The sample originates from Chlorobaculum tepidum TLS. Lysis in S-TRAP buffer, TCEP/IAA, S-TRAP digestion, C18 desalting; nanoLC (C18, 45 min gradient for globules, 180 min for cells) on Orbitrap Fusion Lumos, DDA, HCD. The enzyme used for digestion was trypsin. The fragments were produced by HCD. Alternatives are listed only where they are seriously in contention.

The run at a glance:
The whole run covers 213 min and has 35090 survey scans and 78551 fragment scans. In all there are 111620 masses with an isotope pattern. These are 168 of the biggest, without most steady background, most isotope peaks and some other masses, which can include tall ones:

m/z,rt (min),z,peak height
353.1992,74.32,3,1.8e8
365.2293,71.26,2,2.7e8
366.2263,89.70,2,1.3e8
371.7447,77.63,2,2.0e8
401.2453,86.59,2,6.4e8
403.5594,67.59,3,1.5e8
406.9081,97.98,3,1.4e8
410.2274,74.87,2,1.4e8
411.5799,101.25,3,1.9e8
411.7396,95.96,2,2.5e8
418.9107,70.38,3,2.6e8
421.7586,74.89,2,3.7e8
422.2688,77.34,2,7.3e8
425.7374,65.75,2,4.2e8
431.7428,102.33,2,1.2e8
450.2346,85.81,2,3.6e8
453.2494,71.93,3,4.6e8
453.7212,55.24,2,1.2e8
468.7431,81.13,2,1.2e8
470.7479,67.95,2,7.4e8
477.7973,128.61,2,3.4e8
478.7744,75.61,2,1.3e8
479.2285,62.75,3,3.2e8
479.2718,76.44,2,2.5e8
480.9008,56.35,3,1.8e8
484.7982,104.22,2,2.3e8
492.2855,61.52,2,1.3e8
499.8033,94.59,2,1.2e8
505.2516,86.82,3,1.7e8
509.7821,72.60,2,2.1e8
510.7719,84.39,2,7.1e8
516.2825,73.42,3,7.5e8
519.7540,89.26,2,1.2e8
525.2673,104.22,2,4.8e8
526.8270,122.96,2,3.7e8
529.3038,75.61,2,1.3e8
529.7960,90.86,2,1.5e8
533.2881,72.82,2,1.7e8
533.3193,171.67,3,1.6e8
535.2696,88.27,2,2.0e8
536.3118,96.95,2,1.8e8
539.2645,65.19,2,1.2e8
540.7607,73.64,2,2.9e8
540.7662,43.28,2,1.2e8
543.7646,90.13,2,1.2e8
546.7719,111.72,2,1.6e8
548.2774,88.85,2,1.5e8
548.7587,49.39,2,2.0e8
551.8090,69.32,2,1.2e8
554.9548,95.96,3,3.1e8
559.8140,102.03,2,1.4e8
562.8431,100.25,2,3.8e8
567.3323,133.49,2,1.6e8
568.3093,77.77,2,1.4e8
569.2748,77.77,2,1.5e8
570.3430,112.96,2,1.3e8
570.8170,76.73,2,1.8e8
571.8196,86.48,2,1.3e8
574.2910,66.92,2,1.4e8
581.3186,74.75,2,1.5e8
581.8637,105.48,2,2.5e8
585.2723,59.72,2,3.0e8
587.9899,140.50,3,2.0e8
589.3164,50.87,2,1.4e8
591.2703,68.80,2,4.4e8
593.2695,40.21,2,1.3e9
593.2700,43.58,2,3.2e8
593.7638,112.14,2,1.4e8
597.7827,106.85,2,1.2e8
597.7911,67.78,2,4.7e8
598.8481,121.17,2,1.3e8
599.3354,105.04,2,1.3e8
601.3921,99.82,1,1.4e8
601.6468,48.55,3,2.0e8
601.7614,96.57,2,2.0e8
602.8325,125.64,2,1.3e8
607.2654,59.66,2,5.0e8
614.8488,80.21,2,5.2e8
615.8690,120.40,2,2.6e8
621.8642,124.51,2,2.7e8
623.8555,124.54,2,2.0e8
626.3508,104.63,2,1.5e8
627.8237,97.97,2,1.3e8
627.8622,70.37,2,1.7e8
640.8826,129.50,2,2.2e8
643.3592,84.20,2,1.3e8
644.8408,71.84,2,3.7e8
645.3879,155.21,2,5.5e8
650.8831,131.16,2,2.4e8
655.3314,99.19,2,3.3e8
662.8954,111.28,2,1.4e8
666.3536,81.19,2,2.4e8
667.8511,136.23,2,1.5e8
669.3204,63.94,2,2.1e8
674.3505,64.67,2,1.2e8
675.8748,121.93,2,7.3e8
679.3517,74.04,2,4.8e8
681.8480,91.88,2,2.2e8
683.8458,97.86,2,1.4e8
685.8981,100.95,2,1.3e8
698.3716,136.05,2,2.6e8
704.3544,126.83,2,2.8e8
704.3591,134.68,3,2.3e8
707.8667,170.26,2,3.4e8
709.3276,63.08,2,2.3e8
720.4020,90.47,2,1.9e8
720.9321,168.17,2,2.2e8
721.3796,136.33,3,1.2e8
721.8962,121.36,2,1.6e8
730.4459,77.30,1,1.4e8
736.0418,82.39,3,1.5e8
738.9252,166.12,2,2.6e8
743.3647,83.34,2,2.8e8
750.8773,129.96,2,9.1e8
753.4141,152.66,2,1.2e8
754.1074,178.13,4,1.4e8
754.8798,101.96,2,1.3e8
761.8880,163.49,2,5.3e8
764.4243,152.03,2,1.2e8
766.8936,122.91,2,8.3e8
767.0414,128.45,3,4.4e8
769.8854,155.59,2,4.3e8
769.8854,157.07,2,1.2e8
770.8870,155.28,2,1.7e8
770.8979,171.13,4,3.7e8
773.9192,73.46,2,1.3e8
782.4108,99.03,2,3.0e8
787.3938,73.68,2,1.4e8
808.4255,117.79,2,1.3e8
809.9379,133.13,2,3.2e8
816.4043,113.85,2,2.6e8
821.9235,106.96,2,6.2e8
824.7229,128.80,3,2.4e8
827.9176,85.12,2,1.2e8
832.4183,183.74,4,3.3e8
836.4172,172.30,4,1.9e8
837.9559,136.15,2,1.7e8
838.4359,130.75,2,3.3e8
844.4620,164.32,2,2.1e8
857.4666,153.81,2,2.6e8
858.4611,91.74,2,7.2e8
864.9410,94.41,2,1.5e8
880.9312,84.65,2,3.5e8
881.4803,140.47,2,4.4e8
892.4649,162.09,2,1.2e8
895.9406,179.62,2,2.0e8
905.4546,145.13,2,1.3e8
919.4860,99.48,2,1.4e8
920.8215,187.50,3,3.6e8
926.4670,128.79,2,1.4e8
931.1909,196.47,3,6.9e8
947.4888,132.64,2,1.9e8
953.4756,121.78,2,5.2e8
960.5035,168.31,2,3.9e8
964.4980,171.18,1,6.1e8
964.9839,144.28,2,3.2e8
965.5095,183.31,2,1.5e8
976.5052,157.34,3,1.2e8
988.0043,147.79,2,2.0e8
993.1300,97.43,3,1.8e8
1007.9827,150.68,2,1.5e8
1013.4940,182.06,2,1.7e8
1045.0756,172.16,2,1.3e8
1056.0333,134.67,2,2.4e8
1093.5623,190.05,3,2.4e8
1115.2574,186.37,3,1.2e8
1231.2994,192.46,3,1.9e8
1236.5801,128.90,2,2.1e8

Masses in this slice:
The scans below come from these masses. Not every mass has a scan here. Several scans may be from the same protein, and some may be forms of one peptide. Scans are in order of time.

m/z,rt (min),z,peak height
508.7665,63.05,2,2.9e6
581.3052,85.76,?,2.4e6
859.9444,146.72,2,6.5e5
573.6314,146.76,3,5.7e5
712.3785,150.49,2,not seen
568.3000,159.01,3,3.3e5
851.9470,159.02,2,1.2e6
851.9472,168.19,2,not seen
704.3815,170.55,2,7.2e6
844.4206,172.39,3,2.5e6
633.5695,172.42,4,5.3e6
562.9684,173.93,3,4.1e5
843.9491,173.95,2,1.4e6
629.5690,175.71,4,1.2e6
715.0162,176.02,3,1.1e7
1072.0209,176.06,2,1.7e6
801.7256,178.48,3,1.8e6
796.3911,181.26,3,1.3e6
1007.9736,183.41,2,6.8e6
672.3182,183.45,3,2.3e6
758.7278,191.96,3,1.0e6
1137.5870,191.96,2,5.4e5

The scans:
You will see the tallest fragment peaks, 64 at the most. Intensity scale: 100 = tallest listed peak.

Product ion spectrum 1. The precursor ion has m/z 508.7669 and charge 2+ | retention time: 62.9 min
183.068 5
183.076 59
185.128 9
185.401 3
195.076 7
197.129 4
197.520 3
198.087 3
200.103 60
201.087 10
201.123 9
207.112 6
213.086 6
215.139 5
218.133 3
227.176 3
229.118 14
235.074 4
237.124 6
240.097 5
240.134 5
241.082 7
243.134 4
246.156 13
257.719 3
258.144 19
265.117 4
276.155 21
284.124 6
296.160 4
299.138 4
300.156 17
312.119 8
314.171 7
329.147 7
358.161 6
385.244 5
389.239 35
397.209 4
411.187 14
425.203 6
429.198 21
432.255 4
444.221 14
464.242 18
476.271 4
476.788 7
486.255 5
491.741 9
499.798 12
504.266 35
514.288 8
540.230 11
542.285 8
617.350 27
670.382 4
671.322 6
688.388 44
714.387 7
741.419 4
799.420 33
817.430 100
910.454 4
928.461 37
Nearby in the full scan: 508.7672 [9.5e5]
Explained peaks: 276.155 (y2 +EK) | 389.239 (y3 +L) | 504.266 (y4 +D) | 617.350 (y5 +L) | 688.388 (y6 +A) | 817.430 (y7 +E) | 200.103 (b2 +AQ) | 329.147 (b3 +E) | 258.144 (y2-H2O) | 486.255 (y4-H2O) | 670.382 (y6-H2O) | 799.420 (y7-H2O) | 928.461 (y8-NH3) | 464.242 (y8-H2O++) | 183.076 (b2-NH3) | 312.119 (b3-NH3) | 185.128 (int. AL) | 201.087 (int. EA) | 201.123 (int. LD-CO) | 215.139 (int. LE-CO) | 229.118 (int. LD) | 243.134 (int. LE) | 296.160 (int. EAL-H2O) | 300.156 (int. ALD) | 314.171 (int. EAL) | 358.161 (int. DLE) | 429.198 (int. EALD)
Shortlist:
1) AQEALDLEK (confidence 99%)

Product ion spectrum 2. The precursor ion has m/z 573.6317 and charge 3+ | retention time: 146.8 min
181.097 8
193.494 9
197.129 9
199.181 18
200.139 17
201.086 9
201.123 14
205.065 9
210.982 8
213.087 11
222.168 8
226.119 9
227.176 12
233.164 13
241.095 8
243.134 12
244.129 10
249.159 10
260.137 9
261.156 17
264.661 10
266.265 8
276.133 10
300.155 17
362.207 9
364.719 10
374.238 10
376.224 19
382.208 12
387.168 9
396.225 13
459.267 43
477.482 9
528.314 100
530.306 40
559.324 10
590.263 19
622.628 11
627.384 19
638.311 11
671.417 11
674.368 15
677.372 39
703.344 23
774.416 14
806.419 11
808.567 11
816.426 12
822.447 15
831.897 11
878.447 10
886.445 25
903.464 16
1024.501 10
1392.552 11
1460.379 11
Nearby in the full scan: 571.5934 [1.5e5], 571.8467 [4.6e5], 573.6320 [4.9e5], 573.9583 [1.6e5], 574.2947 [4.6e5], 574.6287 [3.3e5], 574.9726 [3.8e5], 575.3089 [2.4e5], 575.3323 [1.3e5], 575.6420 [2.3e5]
Explained peaks: 261.156 (y2 +NK) | 374.238 (y3 +L) | 528.314 (y5 +PG) | 264.661 (y5++) | 627.384 (y6 +V) | 774.416 (y7 +M(ox)) | 903.464 (y8 +E) | 205.065 (b2 +M(ox)G) | 590.263 (b6) | 703.344 (b7 +L) | 816.426 (b8 +I) | 244.129 (y2-NH3) | 886.445 (y8-NH3) | 387.168 (b4-H2O) | 382.208 (int. PGLN)
Shortlist:
1) M(ox)GSIQGLIEM(ox)VPGLNK (confidence 99%)
Likely also present: FWHTGTIAEFAGNIR (3+), giving 459.267 (y4) | 530.306 (y5) | 677.372 (y6) | 806.419 (y7)

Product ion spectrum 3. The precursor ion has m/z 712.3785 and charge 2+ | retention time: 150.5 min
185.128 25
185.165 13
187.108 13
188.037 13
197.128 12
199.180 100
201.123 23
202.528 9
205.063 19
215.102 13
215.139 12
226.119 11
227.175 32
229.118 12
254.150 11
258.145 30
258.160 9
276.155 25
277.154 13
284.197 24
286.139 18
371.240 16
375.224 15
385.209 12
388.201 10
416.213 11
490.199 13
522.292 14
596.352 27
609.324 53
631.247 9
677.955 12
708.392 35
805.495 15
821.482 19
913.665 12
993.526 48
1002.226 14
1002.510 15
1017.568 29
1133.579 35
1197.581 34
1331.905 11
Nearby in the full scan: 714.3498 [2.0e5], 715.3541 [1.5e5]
Explained peaks: 276.155 (y2 +EK) | 375.224 (y3 +V) | 522.292 (y4 +F) | 609.324 (y5 +S) | 708.392 (y6 +V) | 821.482 (y7 +I) | 993.526 (y9 +GD) | 1197.581 (y11 +GM(ox)) | 227.175 (b2 +IL) | 284.197 (b3 +G) | 258.145 (y2-H2O) | 1133.579 (y11-CH4SO) | 199.180 (a2) | 187.108 (int. VS) | 201.123 (int. DI-CO) | 205.063 (int. GM(ox)) | 229.118 (int. DI) | 286.139 (int. GDI) | 385.209 (int. GDIV)
Shortlist:
1) ILGM(ox)GDIVSFVEK (confidence 99%)

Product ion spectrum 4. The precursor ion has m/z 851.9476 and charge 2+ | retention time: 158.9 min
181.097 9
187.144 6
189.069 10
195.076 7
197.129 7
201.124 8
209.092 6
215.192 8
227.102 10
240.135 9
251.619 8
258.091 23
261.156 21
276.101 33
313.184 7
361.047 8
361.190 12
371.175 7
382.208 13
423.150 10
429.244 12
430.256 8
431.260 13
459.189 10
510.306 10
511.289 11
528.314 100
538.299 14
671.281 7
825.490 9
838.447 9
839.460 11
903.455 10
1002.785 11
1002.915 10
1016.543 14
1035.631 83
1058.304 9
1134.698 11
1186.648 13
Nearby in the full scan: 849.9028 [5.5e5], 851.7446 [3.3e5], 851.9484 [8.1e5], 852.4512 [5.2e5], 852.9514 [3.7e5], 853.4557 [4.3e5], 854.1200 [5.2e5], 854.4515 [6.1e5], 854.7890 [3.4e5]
Compared with scan 2, this peptide measures about 15.99 Da lighter. Recurring here: scan 2's y2, y5 and y8. Shifted by that mass: scan 2's b2 to 189.069.
Explained peaks: 261.156 (y2 +NK) | 431.260 (y4 +GL) | 528.314 (y5 +P) | 903.455 (y8 +EM(ox)V) | 1016.543 (y9 +I) | 1186.648 (y11 +GL) | 189.069 (b2 +MG) | 276.101 (b3 +S) | 511.289 (y5-NH3) | 839.460 (y8-CH4SO) | 258.091 (b3-H2O) | 371.175 (b4-H2O) | 197.129 (int. VP) | 201.124 (int. SI) | 382.208 (int. PGLN)
Shortlist:
1) MGSIQGLIEM(ox)VPGLNK (confidence 99%)

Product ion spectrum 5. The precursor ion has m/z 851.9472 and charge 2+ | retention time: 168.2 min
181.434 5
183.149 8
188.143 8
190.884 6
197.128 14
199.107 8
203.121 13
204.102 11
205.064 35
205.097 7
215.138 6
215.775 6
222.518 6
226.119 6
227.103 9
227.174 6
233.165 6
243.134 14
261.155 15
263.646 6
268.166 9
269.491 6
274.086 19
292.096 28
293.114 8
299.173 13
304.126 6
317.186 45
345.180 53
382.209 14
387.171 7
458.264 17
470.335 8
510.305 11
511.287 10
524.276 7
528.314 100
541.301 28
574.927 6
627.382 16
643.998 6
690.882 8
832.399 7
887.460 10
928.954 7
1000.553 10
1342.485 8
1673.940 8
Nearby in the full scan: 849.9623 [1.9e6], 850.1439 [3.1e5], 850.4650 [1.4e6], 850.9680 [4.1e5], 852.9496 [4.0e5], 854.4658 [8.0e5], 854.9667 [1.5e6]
Compared with scan 2, this peptide measures about 15.99 Da lighter. Recurring here: that scan's b2, y2, y5 and y6. Shifted by that mass: that scan's y8 to 887.460.
Explained peaks: 261.155 (y2 +NK) | 528.314 (y5 +PGL) | 627.382 (y6 +V) | 887.460 (y8 +EM) | 1000.553 (y9 +I) | 205.064 (b2 +M(ox)G) | 292.096 (b3 +S) | 511.287 (y5-NH3) | 274.086 (b3-H2O) | 387.171 (b4-H2O) | 268.166 (int. PGL) | 299.173 (int. IQG) | 382.209 (int. PGLN)
Shortlist:
1) M(ox)GSIQGLIEMVPGLNK (confidence 90%)

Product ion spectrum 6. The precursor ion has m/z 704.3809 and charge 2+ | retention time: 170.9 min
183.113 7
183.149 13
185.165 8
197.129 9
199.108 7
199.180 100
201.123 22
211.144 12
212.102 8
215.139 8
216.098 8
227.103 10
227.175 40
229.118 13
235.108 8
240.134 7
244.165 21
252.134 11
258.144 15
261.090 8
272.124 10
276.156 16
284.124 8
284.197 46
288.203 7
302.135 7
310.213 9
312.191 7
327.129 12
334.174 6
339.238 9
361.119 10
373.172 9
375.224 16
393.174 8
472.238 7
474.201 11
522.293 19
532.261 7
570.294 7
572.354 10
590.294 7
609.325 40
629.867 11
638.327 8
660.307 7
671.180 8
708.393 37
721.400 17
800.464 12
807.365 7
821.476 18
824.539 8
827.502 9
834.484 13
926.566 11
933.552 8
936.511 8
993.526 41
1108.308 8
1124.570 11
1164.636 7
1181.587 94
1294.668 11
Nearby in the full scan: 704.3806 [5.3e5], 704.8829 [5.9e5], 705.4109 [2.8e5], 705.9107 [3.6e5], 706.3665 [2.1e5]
Relative to scan 3, this peptide measures about 16.00 Da lighter. Recurring here: that scan's b3, y2, y3, y4, y5, y6, y7 and y9. Moved by the same mass: that scan's y11 to 1181.587.
Explained peaks: 276.156 (y2 +EK) | 375.224 (y3 +V) | 522.293 (y4 +F) | 609.325 (y5 +S) | 708.393 (y6 +V) | 821.476 (y7 +I) | 936.511 (y8 +D) | 993.526 (y9 +G) | 1124.570 (y10 +M) | 1181.587 (y11 +G) | 1294.668 (y12 +L) | 227.175 (b2 +IL) | 284.197 (b3 +G) | 258.144 (y2-H2O) | 199.180 (a2) | 201.123 (int. DI-CO) | 229.118 (int. DI) | 235.108 (int. SF) | 334.174 (int. VSF) | 361.119 (int. GMGD)
Shortlist:
1) ILGMGDIVSFVEK (confidence 99%)

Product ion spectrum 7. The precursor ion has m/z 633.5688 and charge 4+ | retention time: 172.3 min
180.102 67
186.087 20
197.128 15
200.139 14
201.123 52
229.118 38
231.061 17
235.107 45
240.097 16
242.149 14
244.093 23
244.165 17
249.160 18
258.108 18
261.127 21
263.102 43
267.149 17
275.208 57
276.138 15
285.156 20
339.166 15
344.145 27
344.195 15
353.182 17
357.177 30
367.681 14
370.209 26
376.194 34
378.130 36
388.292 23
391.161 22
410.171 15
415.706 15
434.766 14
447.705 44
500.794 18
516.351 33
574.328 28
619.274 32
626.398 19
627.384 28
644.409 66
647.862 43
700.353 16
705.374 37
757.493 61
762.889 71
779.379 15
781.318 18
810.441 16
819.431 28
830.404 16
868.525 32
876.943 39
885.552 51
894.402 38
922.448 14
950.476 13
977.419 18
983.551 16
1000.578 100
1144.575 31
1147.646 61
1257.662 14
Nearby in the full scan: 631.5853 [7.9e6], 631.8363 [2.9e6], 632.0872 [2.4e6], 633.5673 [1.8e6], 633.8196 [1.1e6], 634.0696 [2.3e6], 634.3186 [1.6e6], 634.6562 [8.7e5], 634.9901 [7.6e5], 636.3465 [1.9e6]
Explained peaks: 275.208 (y2 +KK) | 388.292 (y3 +L) | 516.351 (y4 +Q) | 644.409 (y5 +Q) | 757.493 (y6 +L) | 885.552 (y7 +Q) | 1000.578 (y8 +D) | 500.794 (y8++) | 1147.646 (y9 +F) | 574.328 (y9++) | 647.862 (y10++ +F) | 705.374 (y11++ +D) | 762.889 (y12++ +D) | 819.431 (y13++ +L) | 876.943 (y14++ +D) | 950.476 (y15++ +F) | 261.127 (b2 +LM(ox)) | 779.379 (b6) | 894.402 (b7 +D) | 447.705 (b7++) | 619.274 (b10++ +LDD) | 627.384 (y5-NH3) | 868.525 (y7-NH3) | 434.766 (y7-NH3++) | 983.551 (y8-NH3) | 197.128 (b2-CH4SO) | 830.404 (b7-CH4SO) | 201.123 (int. DL-CO) | 229.118 (int. DL) | 231.061 (int. DD) | 235.107 (int. FD-CO) | 242.149 (int. QL) | 244.093 (int. NE) | 263.102 (int. FD) | 276.138 (int. M(ox)K) | 344.145 (int. DLD) | 357.177 (int. DQL) | 370.209 (int. QLQ) | 378.130 (int. DDF) | 391.161 (int. NEF) | 410.171 (int. DFF)
Shortlist:
1) LM(ox)KNEFDLDDFFDQLQQLKK (confidence 99%)

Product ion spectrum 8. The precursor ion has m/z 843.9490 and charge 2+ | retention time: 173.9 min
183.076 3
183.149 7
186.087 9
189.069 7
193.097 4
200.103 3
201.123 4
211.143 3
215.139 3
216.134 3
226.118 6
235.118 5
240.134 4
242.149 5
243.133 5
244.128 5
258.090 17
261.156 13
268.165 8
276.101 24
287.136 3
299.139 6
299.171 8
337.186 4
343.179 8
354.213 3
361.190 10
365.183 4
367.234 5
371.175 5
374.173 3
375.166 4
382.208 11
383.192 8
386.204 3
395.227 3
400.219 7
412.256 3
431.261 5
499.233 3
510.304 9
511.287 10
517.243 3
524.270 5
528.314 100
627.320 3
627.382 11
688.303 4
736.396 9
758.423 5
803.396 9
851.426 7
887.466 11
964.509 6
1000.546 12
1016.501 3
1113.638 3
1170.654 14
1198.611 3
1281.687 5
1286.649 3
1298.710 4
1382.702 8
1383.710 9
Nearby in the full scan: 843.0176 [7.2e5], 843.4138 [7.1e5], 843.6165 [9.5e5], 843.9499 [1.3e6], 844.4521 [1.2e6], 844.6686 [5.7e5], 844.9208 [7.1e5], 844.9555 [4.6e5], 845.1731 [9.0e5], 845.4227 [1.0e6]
Compared with scan 5, this peptide measures about 16.00 Da lighter. Shared peaks include scan 5's y2, y5, y6, y8 and y9. Moved by the same mass: that scan's b2 to 189.069, b3 to 276.101.
Explained peaks: 261.156 (y2 +NK) | 431.261 (y4 +GL) | 528.314 (y5 +P) | 627.382 (y6 +V) | 758.423 (y7 +M) | 887.466 (y8 +E) | 1000.546 (y9 +I) | 1113.638 (y10 +L) | 1170.654 (y11 +G) | 1298.710 (y12 +Q) | 189.069 (b2 +MG) | 276.101 (b3 +S) | 517.243 (b5 +IQ) | 244.128 (y2-NH3) | 511.287 (y5-NH3) | 1281.687 (y12-NH3) | 258.090 (b3-H2O) | 371.175 (b4-H2O) | 499.233 (b5-H2O) | 186.087 (int. QG) | 201.123 (int. SI) | 215.139 (int. IE-CO) | 242.149 (int. IQ) | 243.133 (int. IE) | 268.165 (int. PGL) | 299.171 (int. IQG) | 367.234 (int. VPGL) | 374.173 (int. IEM) | 382.208 (int. PGLN) | 386.204 (int. GSIQ) | 412.256 (int. IQGL)
Shortlist:
1) MGSIQGLIEMVPGLNK (confidence 99%)

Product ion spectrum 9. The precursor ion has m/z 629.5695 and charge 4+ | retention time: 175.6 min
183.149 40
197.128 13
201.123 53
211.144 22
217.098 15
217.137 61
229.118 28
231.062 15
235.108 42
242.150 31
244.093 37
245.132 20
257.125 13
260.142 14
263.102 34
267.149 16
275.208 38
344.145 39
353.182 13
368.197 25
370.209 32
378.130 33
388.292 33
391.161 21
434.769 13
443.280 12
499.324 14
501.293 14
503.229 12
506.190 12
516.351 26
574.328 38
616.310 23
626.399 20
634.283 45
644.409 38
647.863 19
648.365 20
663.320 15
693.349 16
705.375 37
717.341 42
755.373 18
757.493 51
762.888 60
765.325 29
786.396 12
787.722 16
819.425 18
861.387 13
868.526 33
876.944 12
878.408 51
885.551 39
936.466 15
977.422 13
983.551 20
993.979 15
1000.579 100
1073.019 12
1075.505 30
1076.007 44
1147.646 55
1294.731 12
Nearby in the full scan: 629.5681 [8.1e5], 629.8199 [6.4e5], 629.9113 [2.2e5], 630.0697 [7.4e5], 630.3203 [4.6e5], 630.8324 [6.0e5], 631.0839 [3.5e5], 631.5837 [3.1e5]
Compared with scan 7, this peptide measures about 16.00 Da lighter. Recurring here: that scan's y8, y9, y9++, y10++, y11++, y12++, y13++ and y14++. Moved by the same mass: that scan's b2 to 245.132, b7 to 878.408.
Explained peaks: 275.208 (y2 +KK) | 388.292 (y3 +L) | 516.351 (y4 +Q) | 644.409 (y5 +Q) | 757.493 (y6 +L) | 885.551 (y7 +Q) | 443.280 (y7++) | 1000.579 (y8 +D) | 1147.646 (y9 +F) | 574.328 (y9++) | 647.863 (y10++ +F) | 705.375 (y11++ +D) | 762.888 (y12++ +D) | 819.425 (y13++ +L) | 876.944 (y14++ +D) | 245.132 (b2 +LM) | 616.310 (b5 +KNE) | 878.408 (b7 +FD) | 499.324 (y4-NH3) | 868.526 (y7-NH3) | 434.769 (y7-NH3++) | 983.551 (y8-NH3) | 861.387 (b7-NH3) | 217.137 (a2) | 201.123 (int. DL-CO) | 229.118 (int. DL) | 231.062 (int. DD) | 235.108 (int. FD-CO) | 242.150 (int. QL) | 244.093 (int. NE) | 257.125 (int. QQ) | 260.142 (int. MK) | 263.102 (int. FD) | 344.145 (int. DLD) | 370.209 (int. QLQ) | 378.130 (int. DDF) | 391.161 (int. NEF) | 503.229 (int. MKNE) | 506.190 (int. NEFD) | 648.365 (y10++ isotope)
Shortlist:
1) LMKNEFDLDDFFDQLQQLKK (confidence 99%)

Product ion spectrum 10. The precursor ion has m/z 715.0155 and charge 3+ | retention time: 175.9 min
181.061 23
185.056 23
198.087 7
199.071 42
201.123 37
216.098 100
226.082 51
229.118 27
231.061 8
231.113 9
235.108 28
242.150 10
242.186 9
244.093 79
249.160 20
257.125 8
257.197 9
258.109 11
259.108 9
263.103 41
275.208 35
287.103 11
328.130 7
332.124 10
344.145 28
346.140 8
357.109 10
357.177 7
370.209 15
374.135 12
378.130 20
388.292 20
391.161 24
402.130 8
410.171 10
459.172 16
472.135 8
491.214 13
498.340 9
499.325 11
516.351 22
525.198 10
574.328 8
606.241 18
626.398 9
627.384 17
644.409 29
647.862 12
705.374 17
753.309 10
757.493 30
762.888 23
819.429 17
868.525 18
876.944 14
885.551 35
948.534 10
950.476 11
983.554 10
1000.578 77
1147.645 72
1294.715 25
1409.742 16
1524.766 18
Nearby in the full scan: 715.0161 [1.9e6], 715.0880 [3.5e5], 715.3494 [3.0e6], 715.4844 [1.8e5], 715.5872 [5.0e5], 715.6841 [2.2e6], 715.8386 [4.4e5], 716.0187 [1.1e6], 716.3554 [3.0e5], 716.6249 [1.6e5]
Relative to scan 9, the neutral mass is about 372.22 Da lighter. Recurring here: that scan's y8, y9, y9++, y10++, y11++, y12++, y13++ and y14++. Shifted by that mass: scan 9's b5 to 244.093 (b2 here).
Explained peaks: 275.208 (y2 +KK) | 388.292 (y3 +L) | 516.351 (y4 +Q) | 644.409 (y5 +Q) | 757.493 (y6 +L) | 885.551 (y7 +Q) | 1000.578 (y8 +D) | 1147.645 (y9 +F) | 574.328 (y9++) | 1294.715 (y10 +F) | 647.862 (y10++) | 1409.742 (y11 +D) | 705.374 (y11++) | 1524.766 (y12 +D) | 762.888 (y12++) | 819.429 (y13++ +L) | 876.944 (y14++ +D) | 950.476 (y15++ +F) | 244.093 (b2 +NE) | 391.161 (b3 +F) | 257.197 (y2-H2O) | 498.340 (y4-H2O) | 499.325 (y4-NH3) | 627.384 (y5-NH3) | 868.525 (y7-NH3) | 983.554 (y8-NH3) | 226.082 (b2-H2O) | 374.135 (b3-NH3) | 216.098 (a2) | 201.123 (int. DL-CO) | 229.118 (int. DL) | 231.061 (int. DD) | 235.108 (int. FD-CO) | 242.150 (int. QL) | 242.186 (int. LK) | 257.125 (int. QQ) | 263.103 (int. FD) | 344.145 (int. DLD) | 357.177 (int. DQL) | 370.209 (int. QLQ) | 378.130 (int. DDF) | 410.171 (int. DFF) | 459.172 (int. DLDD) | 491.214 (int. FDLD) | 525.198 (int. DDFF)
Shortlist:
1) NEFDLDDFFDQLQQLKK (confidence 99%)

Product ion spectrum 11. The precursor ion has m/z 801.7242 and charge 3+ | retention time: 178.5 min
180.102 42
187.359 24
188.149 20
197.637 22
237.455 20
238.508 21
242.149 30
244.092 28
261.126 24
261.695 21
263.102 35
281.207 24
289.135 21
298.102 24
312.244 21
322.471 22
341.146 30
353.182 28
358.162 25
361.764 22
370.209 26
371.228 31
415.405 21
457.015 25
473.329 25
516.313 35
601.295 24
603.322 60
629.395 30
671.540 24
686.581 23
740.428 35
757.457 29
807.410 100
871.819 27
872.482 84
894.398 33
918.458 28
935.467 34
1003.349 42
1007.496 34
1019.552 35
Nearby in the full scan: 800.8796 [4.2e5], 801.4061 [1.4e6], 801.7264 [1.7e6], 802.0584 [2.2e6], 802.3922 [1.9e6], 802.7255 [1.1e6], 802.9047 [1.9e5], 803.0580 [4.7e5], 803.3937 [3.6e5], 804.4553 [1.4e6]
Against scan 7, the neutral mass is about 128.10 Da lighter. Shared peaks include that scan's b2 and b7. Moved by the same mass: scan 7's y5 to 516.313 (y4 here), y6 to 629.395 (y5 here), y7 to 757.457 (y6 here), y8 to 872.482 (y7 here), y9 to 1019.552 (y8 here).
Explained peaks: 516.313 (y4) | 629.395 (y5 +L) | 757.457 (y6 +Q) | 872.482 (y7 +D) | 1019.552 (y8 +F) | 261.126 (b2 +LM(ox)) | 894.398 (b7) | 371.228 (y3-NH3) | 740.428 (y6-NH3) | 370.209 (int. QLQ)
Shortlist:
1) LM(ox)KNEFDLDDFFDQLQQLK (confidence 90%)
Likely also present: VAAEQGLWILEDAAQGFGGTVGGR (3+), giving 242.149 (b3) | 603.322 (y7) | 807.410 (y9) | 935.467 (y10)

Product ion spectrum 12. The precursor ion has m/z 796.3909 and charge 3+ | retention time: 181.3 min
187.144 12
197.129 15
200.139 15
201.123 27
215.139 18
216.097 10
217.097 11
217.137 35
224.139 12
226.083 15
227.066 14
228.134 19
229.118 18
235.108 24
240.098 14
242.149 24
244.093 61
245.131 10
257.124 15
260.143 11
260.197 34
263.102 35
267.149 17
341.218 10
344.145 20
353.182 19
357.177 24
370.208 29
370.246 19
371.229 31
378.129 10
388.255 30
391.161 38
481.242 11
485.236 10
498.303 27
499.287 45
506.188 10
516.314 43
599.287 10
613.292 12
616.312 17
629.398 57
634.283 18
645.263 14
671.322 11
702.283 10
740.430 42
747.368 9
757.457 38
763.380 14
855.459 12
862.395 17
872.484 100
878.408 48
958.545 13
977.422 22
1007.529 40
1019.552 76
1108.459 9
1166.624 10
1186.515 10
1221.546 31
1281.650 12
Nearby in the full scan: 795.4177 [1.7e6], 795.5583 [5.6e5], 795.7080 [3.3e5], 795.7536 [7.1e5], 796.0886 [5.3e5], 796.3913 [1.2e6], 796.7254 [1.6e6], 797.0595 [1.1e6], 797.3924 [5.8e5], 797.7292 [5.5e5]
Compared with scan 11, this peptide measures about 16.00 Da lighter. Shared peaks include scan 11's y4, y5, y6, y7 and y8. Moved by the same mass: scan 11's b2 to 245.131, b7 to 878.408.
Explained peaks: 260.197 (y2 +LK) | 388.255 (y3 +Q) | 516.314 (y4 +Q) | 629.398 (y5 +L) | 757.457 (y6 +Q) | 872.484 (y7 +D) | 1019.552 (y8 +F) | 1166.624 (y9 +F) | 1281.650 (y10 +D) | 245.131 (b2 +LM) | 616.312 (b5 +KNE) | 763.380 (b6 +F) | 878.408 (b7 +D) | 1221.546 (b10 +LDD) | 370.246 (y3-H2O) | 371.229 (y3-NH3) | 498.303 (y4-H2O) | 499.287 (y4-NH3) | 740.430 (y6-NH3) | 855.459 (y7-NH3) | 599.287 (b5-NH3) | 217.137 (a2) | 201.123 (int. DL-CO) | 216.097 (int. NE-CO) | 226.083 (int. NE-H2O) | 229.118 (int. DL) | 235.108 (int. FD-CO) | 242.149 (int. QL) | 244.093 (int. NE) | 257.124 (int. QQ) | 260.143 (int. MK) | 263.102 (int. FD) | 344.145 (int. DLD) | 357.177 (int. DQL) | 370.208 (int. QLQ) | 378.129 (int. DDF) | 391.161 (int. NEF) | 485.236 (int. DQLQ) | 506.188 (int. NEFD)
Shortlist:
1) LMKNEFDLDDFFDQLQQLK (confidence 99%)

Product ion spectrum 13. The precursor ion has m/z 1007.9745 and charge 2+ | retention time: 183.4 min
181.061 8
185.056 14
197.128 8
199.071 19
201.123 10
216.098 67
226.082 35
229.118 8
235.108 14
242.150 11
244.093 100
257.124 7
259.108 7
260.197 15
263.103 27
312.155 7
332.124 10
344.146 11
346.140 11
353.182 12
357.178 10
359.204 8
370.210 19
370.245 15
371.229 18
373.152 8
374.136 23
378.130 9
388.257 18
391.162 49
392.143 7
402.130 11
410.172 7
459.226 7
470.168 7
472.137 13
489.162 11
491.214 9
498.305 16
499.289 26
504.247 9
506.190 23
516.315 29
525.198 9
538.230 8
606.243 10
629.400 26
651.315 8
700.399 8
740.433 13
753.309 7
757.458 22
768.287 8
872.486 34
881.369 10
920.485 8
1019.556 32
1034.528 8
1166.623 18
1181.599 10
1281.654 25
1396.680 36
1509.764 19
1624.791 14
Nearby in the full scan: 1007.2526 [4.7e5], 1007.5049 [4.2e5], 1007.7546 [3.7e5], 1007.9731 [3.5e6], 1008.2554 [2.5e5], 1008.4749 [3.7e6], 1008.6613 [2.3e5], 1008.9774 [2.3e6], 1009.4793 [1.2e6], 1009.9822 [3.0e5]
Against scan 10, the neutral mass is about 128.09 Da lighter. Recurring here: scan 10's b2 and b3. Moved by the same mass: scan 10's y3 to 260.197 (y2 here), y4 to 388.257 (y3 here), y5 to 516.315 (y4 here), y6 to 629.400 (y5 here), y7 to 757.458 (y6 here).
Explained peaks: 260.197 (y2 +LK) | 388.257 (y3 +Q) | 516.315 (y4 +Q) | 629.400 (y5 +L) | 757.458 (y6 +Q) | 872.486 (y7 +D) | 1019.556 (y8 +F) | 1166.623 (y9 +F) | 1281.654 (y10 +D) | 1396.680 (y11 +D) | 1509.764 (y12 +L) | 1624.791 (y13 +D) | 244.093 (b2 +NE) | 391.162 (b3 +F) | 506.190 (b4 +D) | 370.245 (y3-H2O) | 371.229 (y3-NH3) | 498.305 (y4-H2O) | 499.289 (y4-NH3) | 740.433 (y6-NH3) | 226.082 (b2-H2O) | 373.152 (b3-H2O) | 374.136 (b3-NH3) | 489.162 (b4-NH3) | 216.098 (a2) | 201.123 (int. DL-CO) | 229.118 (int. DL) | 235.108 (int. FD-CO) | 242.150 (int. QL) | 257.124 (int. QQ) | 263.103 (int. FD) | 344.146 (int. DLD) | 357.178 (int. DQL) | 370.210 (int. QLQ) | 378.130 (int. DDF) | 392.143 (int. EFD) | 410.172 (int. DFF) | 491.214 (int. FDLD) | 504.247 (int. FDQL) | 525.198 (int. DDFF) | 538.230 (int. FFDQ)
Shortlist:
1) NEFDLDDFFDQLQQLK (confidence 99%)

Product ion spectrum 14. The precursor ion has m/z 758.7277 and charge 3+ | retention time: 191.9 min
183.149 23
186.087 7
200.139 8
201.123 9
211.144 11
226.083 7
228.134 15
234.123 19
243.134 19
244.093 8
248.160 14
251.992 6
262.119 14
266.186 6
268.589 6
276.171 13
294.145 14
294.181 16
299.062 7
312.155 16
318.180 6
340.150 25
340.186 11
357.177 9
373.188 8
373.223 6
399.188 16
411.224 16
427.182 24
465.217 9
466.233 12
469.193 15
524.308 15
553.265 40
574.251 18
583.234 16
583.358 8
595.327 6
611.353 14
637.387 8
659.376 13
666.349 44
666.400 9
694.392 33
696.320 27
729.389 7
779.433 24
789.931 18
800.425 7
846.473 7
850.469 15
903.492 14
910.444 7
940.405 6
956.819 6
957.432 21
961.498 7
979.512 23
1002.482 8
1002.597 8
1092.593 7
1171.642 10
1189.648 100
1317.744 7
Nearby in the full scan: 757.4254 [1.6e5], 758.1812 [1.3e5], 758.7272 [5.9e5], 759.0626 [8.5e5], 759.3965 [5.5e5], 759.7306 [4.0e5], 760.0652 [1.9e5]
Explained peaks: 248.160 (y2 +TK) | 466.233 (y4 +SM) | 553.265 (y5 +S) | 666.349 (y6 +I) | 779.433 (y7 +I) | 850.469 (y8 +A) | 979.512 (y9 +E) | 1092.593 (y10 +I) | 1189.648 (y11 +P) | 595.327 (y11++) | 1317.744 (y12 +K) | 659.376 (y12++) | 789.931 (y14++ +NF) | 846.473 (y15++ +I) | 903.492 (y16++ +N) | 340.150 (b3 +(pyro)-QDL) | 469.193 (b4 +E) | 583.234 (b5 +N) | 696.320 (b6 +I) | 957.432 (b8 +NF) | 961.498 (y9-H2O) | 1171.642 (y11-H2O) | 940.405 (b8-NH3) | 312.155 (a3) | 183.149 (int. PI-CO) | 200.139 (int. NI-CO) | 201.123 (int. IS) | 211.144 (int. PI) | 226.083 (int. EN-H2O) | 228.134 (int. NI) | 234.123 (int. NF-CO) | 243.134 (int. LE) | 244.093 (int. EN) | 262.119 (int. NF) | 276.171 (int. FK) | 340.186 (int. PIE) | 357.177 (int. LEN) | 373.223 (int. FKP) | 411.224 (int. PIEA) | 524.308 (int. PIEAI) | 637.387 (int. PIEAII)
Shortlist:
1) (pyro)-QDLENINFKPIEAIISSMTK (confidence 99%)

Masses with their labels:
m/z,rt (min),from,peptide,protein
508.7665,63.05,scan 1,AQEALDLEK,ffh
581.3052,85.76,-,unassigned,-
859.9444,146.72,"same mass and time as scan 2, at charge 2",M(ox)GSIQGLIEM(ox)VPGLNK,ffh
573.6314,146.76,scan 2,M(ox)GSIQGLIEM(ox)VPGLNK,ffh
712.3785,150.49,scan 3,ILGM(ox)GDIVSFVEK,ffh
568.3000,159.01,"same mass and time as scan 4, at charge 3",MGSIQGLIEM(ox)VPGLNK,ffh
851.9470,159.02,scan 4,MGSIQGLIEM(ox)VPGLNK,ffh
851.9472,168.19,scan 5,M(ox)GSIQGLIEMVPGLNK,ffh
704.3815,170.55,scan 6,ILGMGDIVSFVEK,ffh
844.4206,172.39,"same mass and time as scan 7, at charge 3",LM(ox)KNEFDLDDFFDQLQQLKK,ffh
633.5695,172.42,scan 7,LM(ox)KNEFDLDDFFDQLQQLKK,ffh
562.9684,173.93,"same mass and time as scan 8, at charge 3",MGSIQGLIEMVPGLNK,ffh
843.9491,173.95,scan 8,MGSIQGLIEMVPGLNK,ffh
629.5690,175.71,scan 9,LMKNEFDLDDFFDQLQQLKK,ffh
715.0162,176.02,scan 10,NEFDLDDFFDQLQQLKK,ffh
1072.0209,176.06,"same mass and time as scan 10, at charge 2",NEFDLDDFFDQLQQLKK,ffh
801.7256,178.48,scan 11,LM(ox)KNEFDLDDFFDQLQQLK,ffh
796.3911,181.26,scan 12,LMKNEFDLDDFFDQLQQLK,ffh
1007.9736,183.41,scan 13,NEFDLDDFFDQLQQLK,ffh
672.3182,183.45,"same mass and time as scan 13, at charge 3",NEFDLDDFFDQLQQLK,ffh
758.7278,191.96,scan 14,(pyro)-QDLENINFKPIEAIISSMTK,ffh
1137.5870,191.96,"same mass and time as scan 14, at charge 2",(pyro)-QDLENINFKPIEAIISSMTK,ffh

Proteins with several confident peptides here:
- Scans 1, 2, 3, 4, 5, 6, 7, 8, 9, 10, 11, 12, 13 and 14: 8 peptides of Signal recognition particle protein (ffh, Q8KD87). These scans cover residues 293-314, 322-357 and 362-381 of its 449 residues.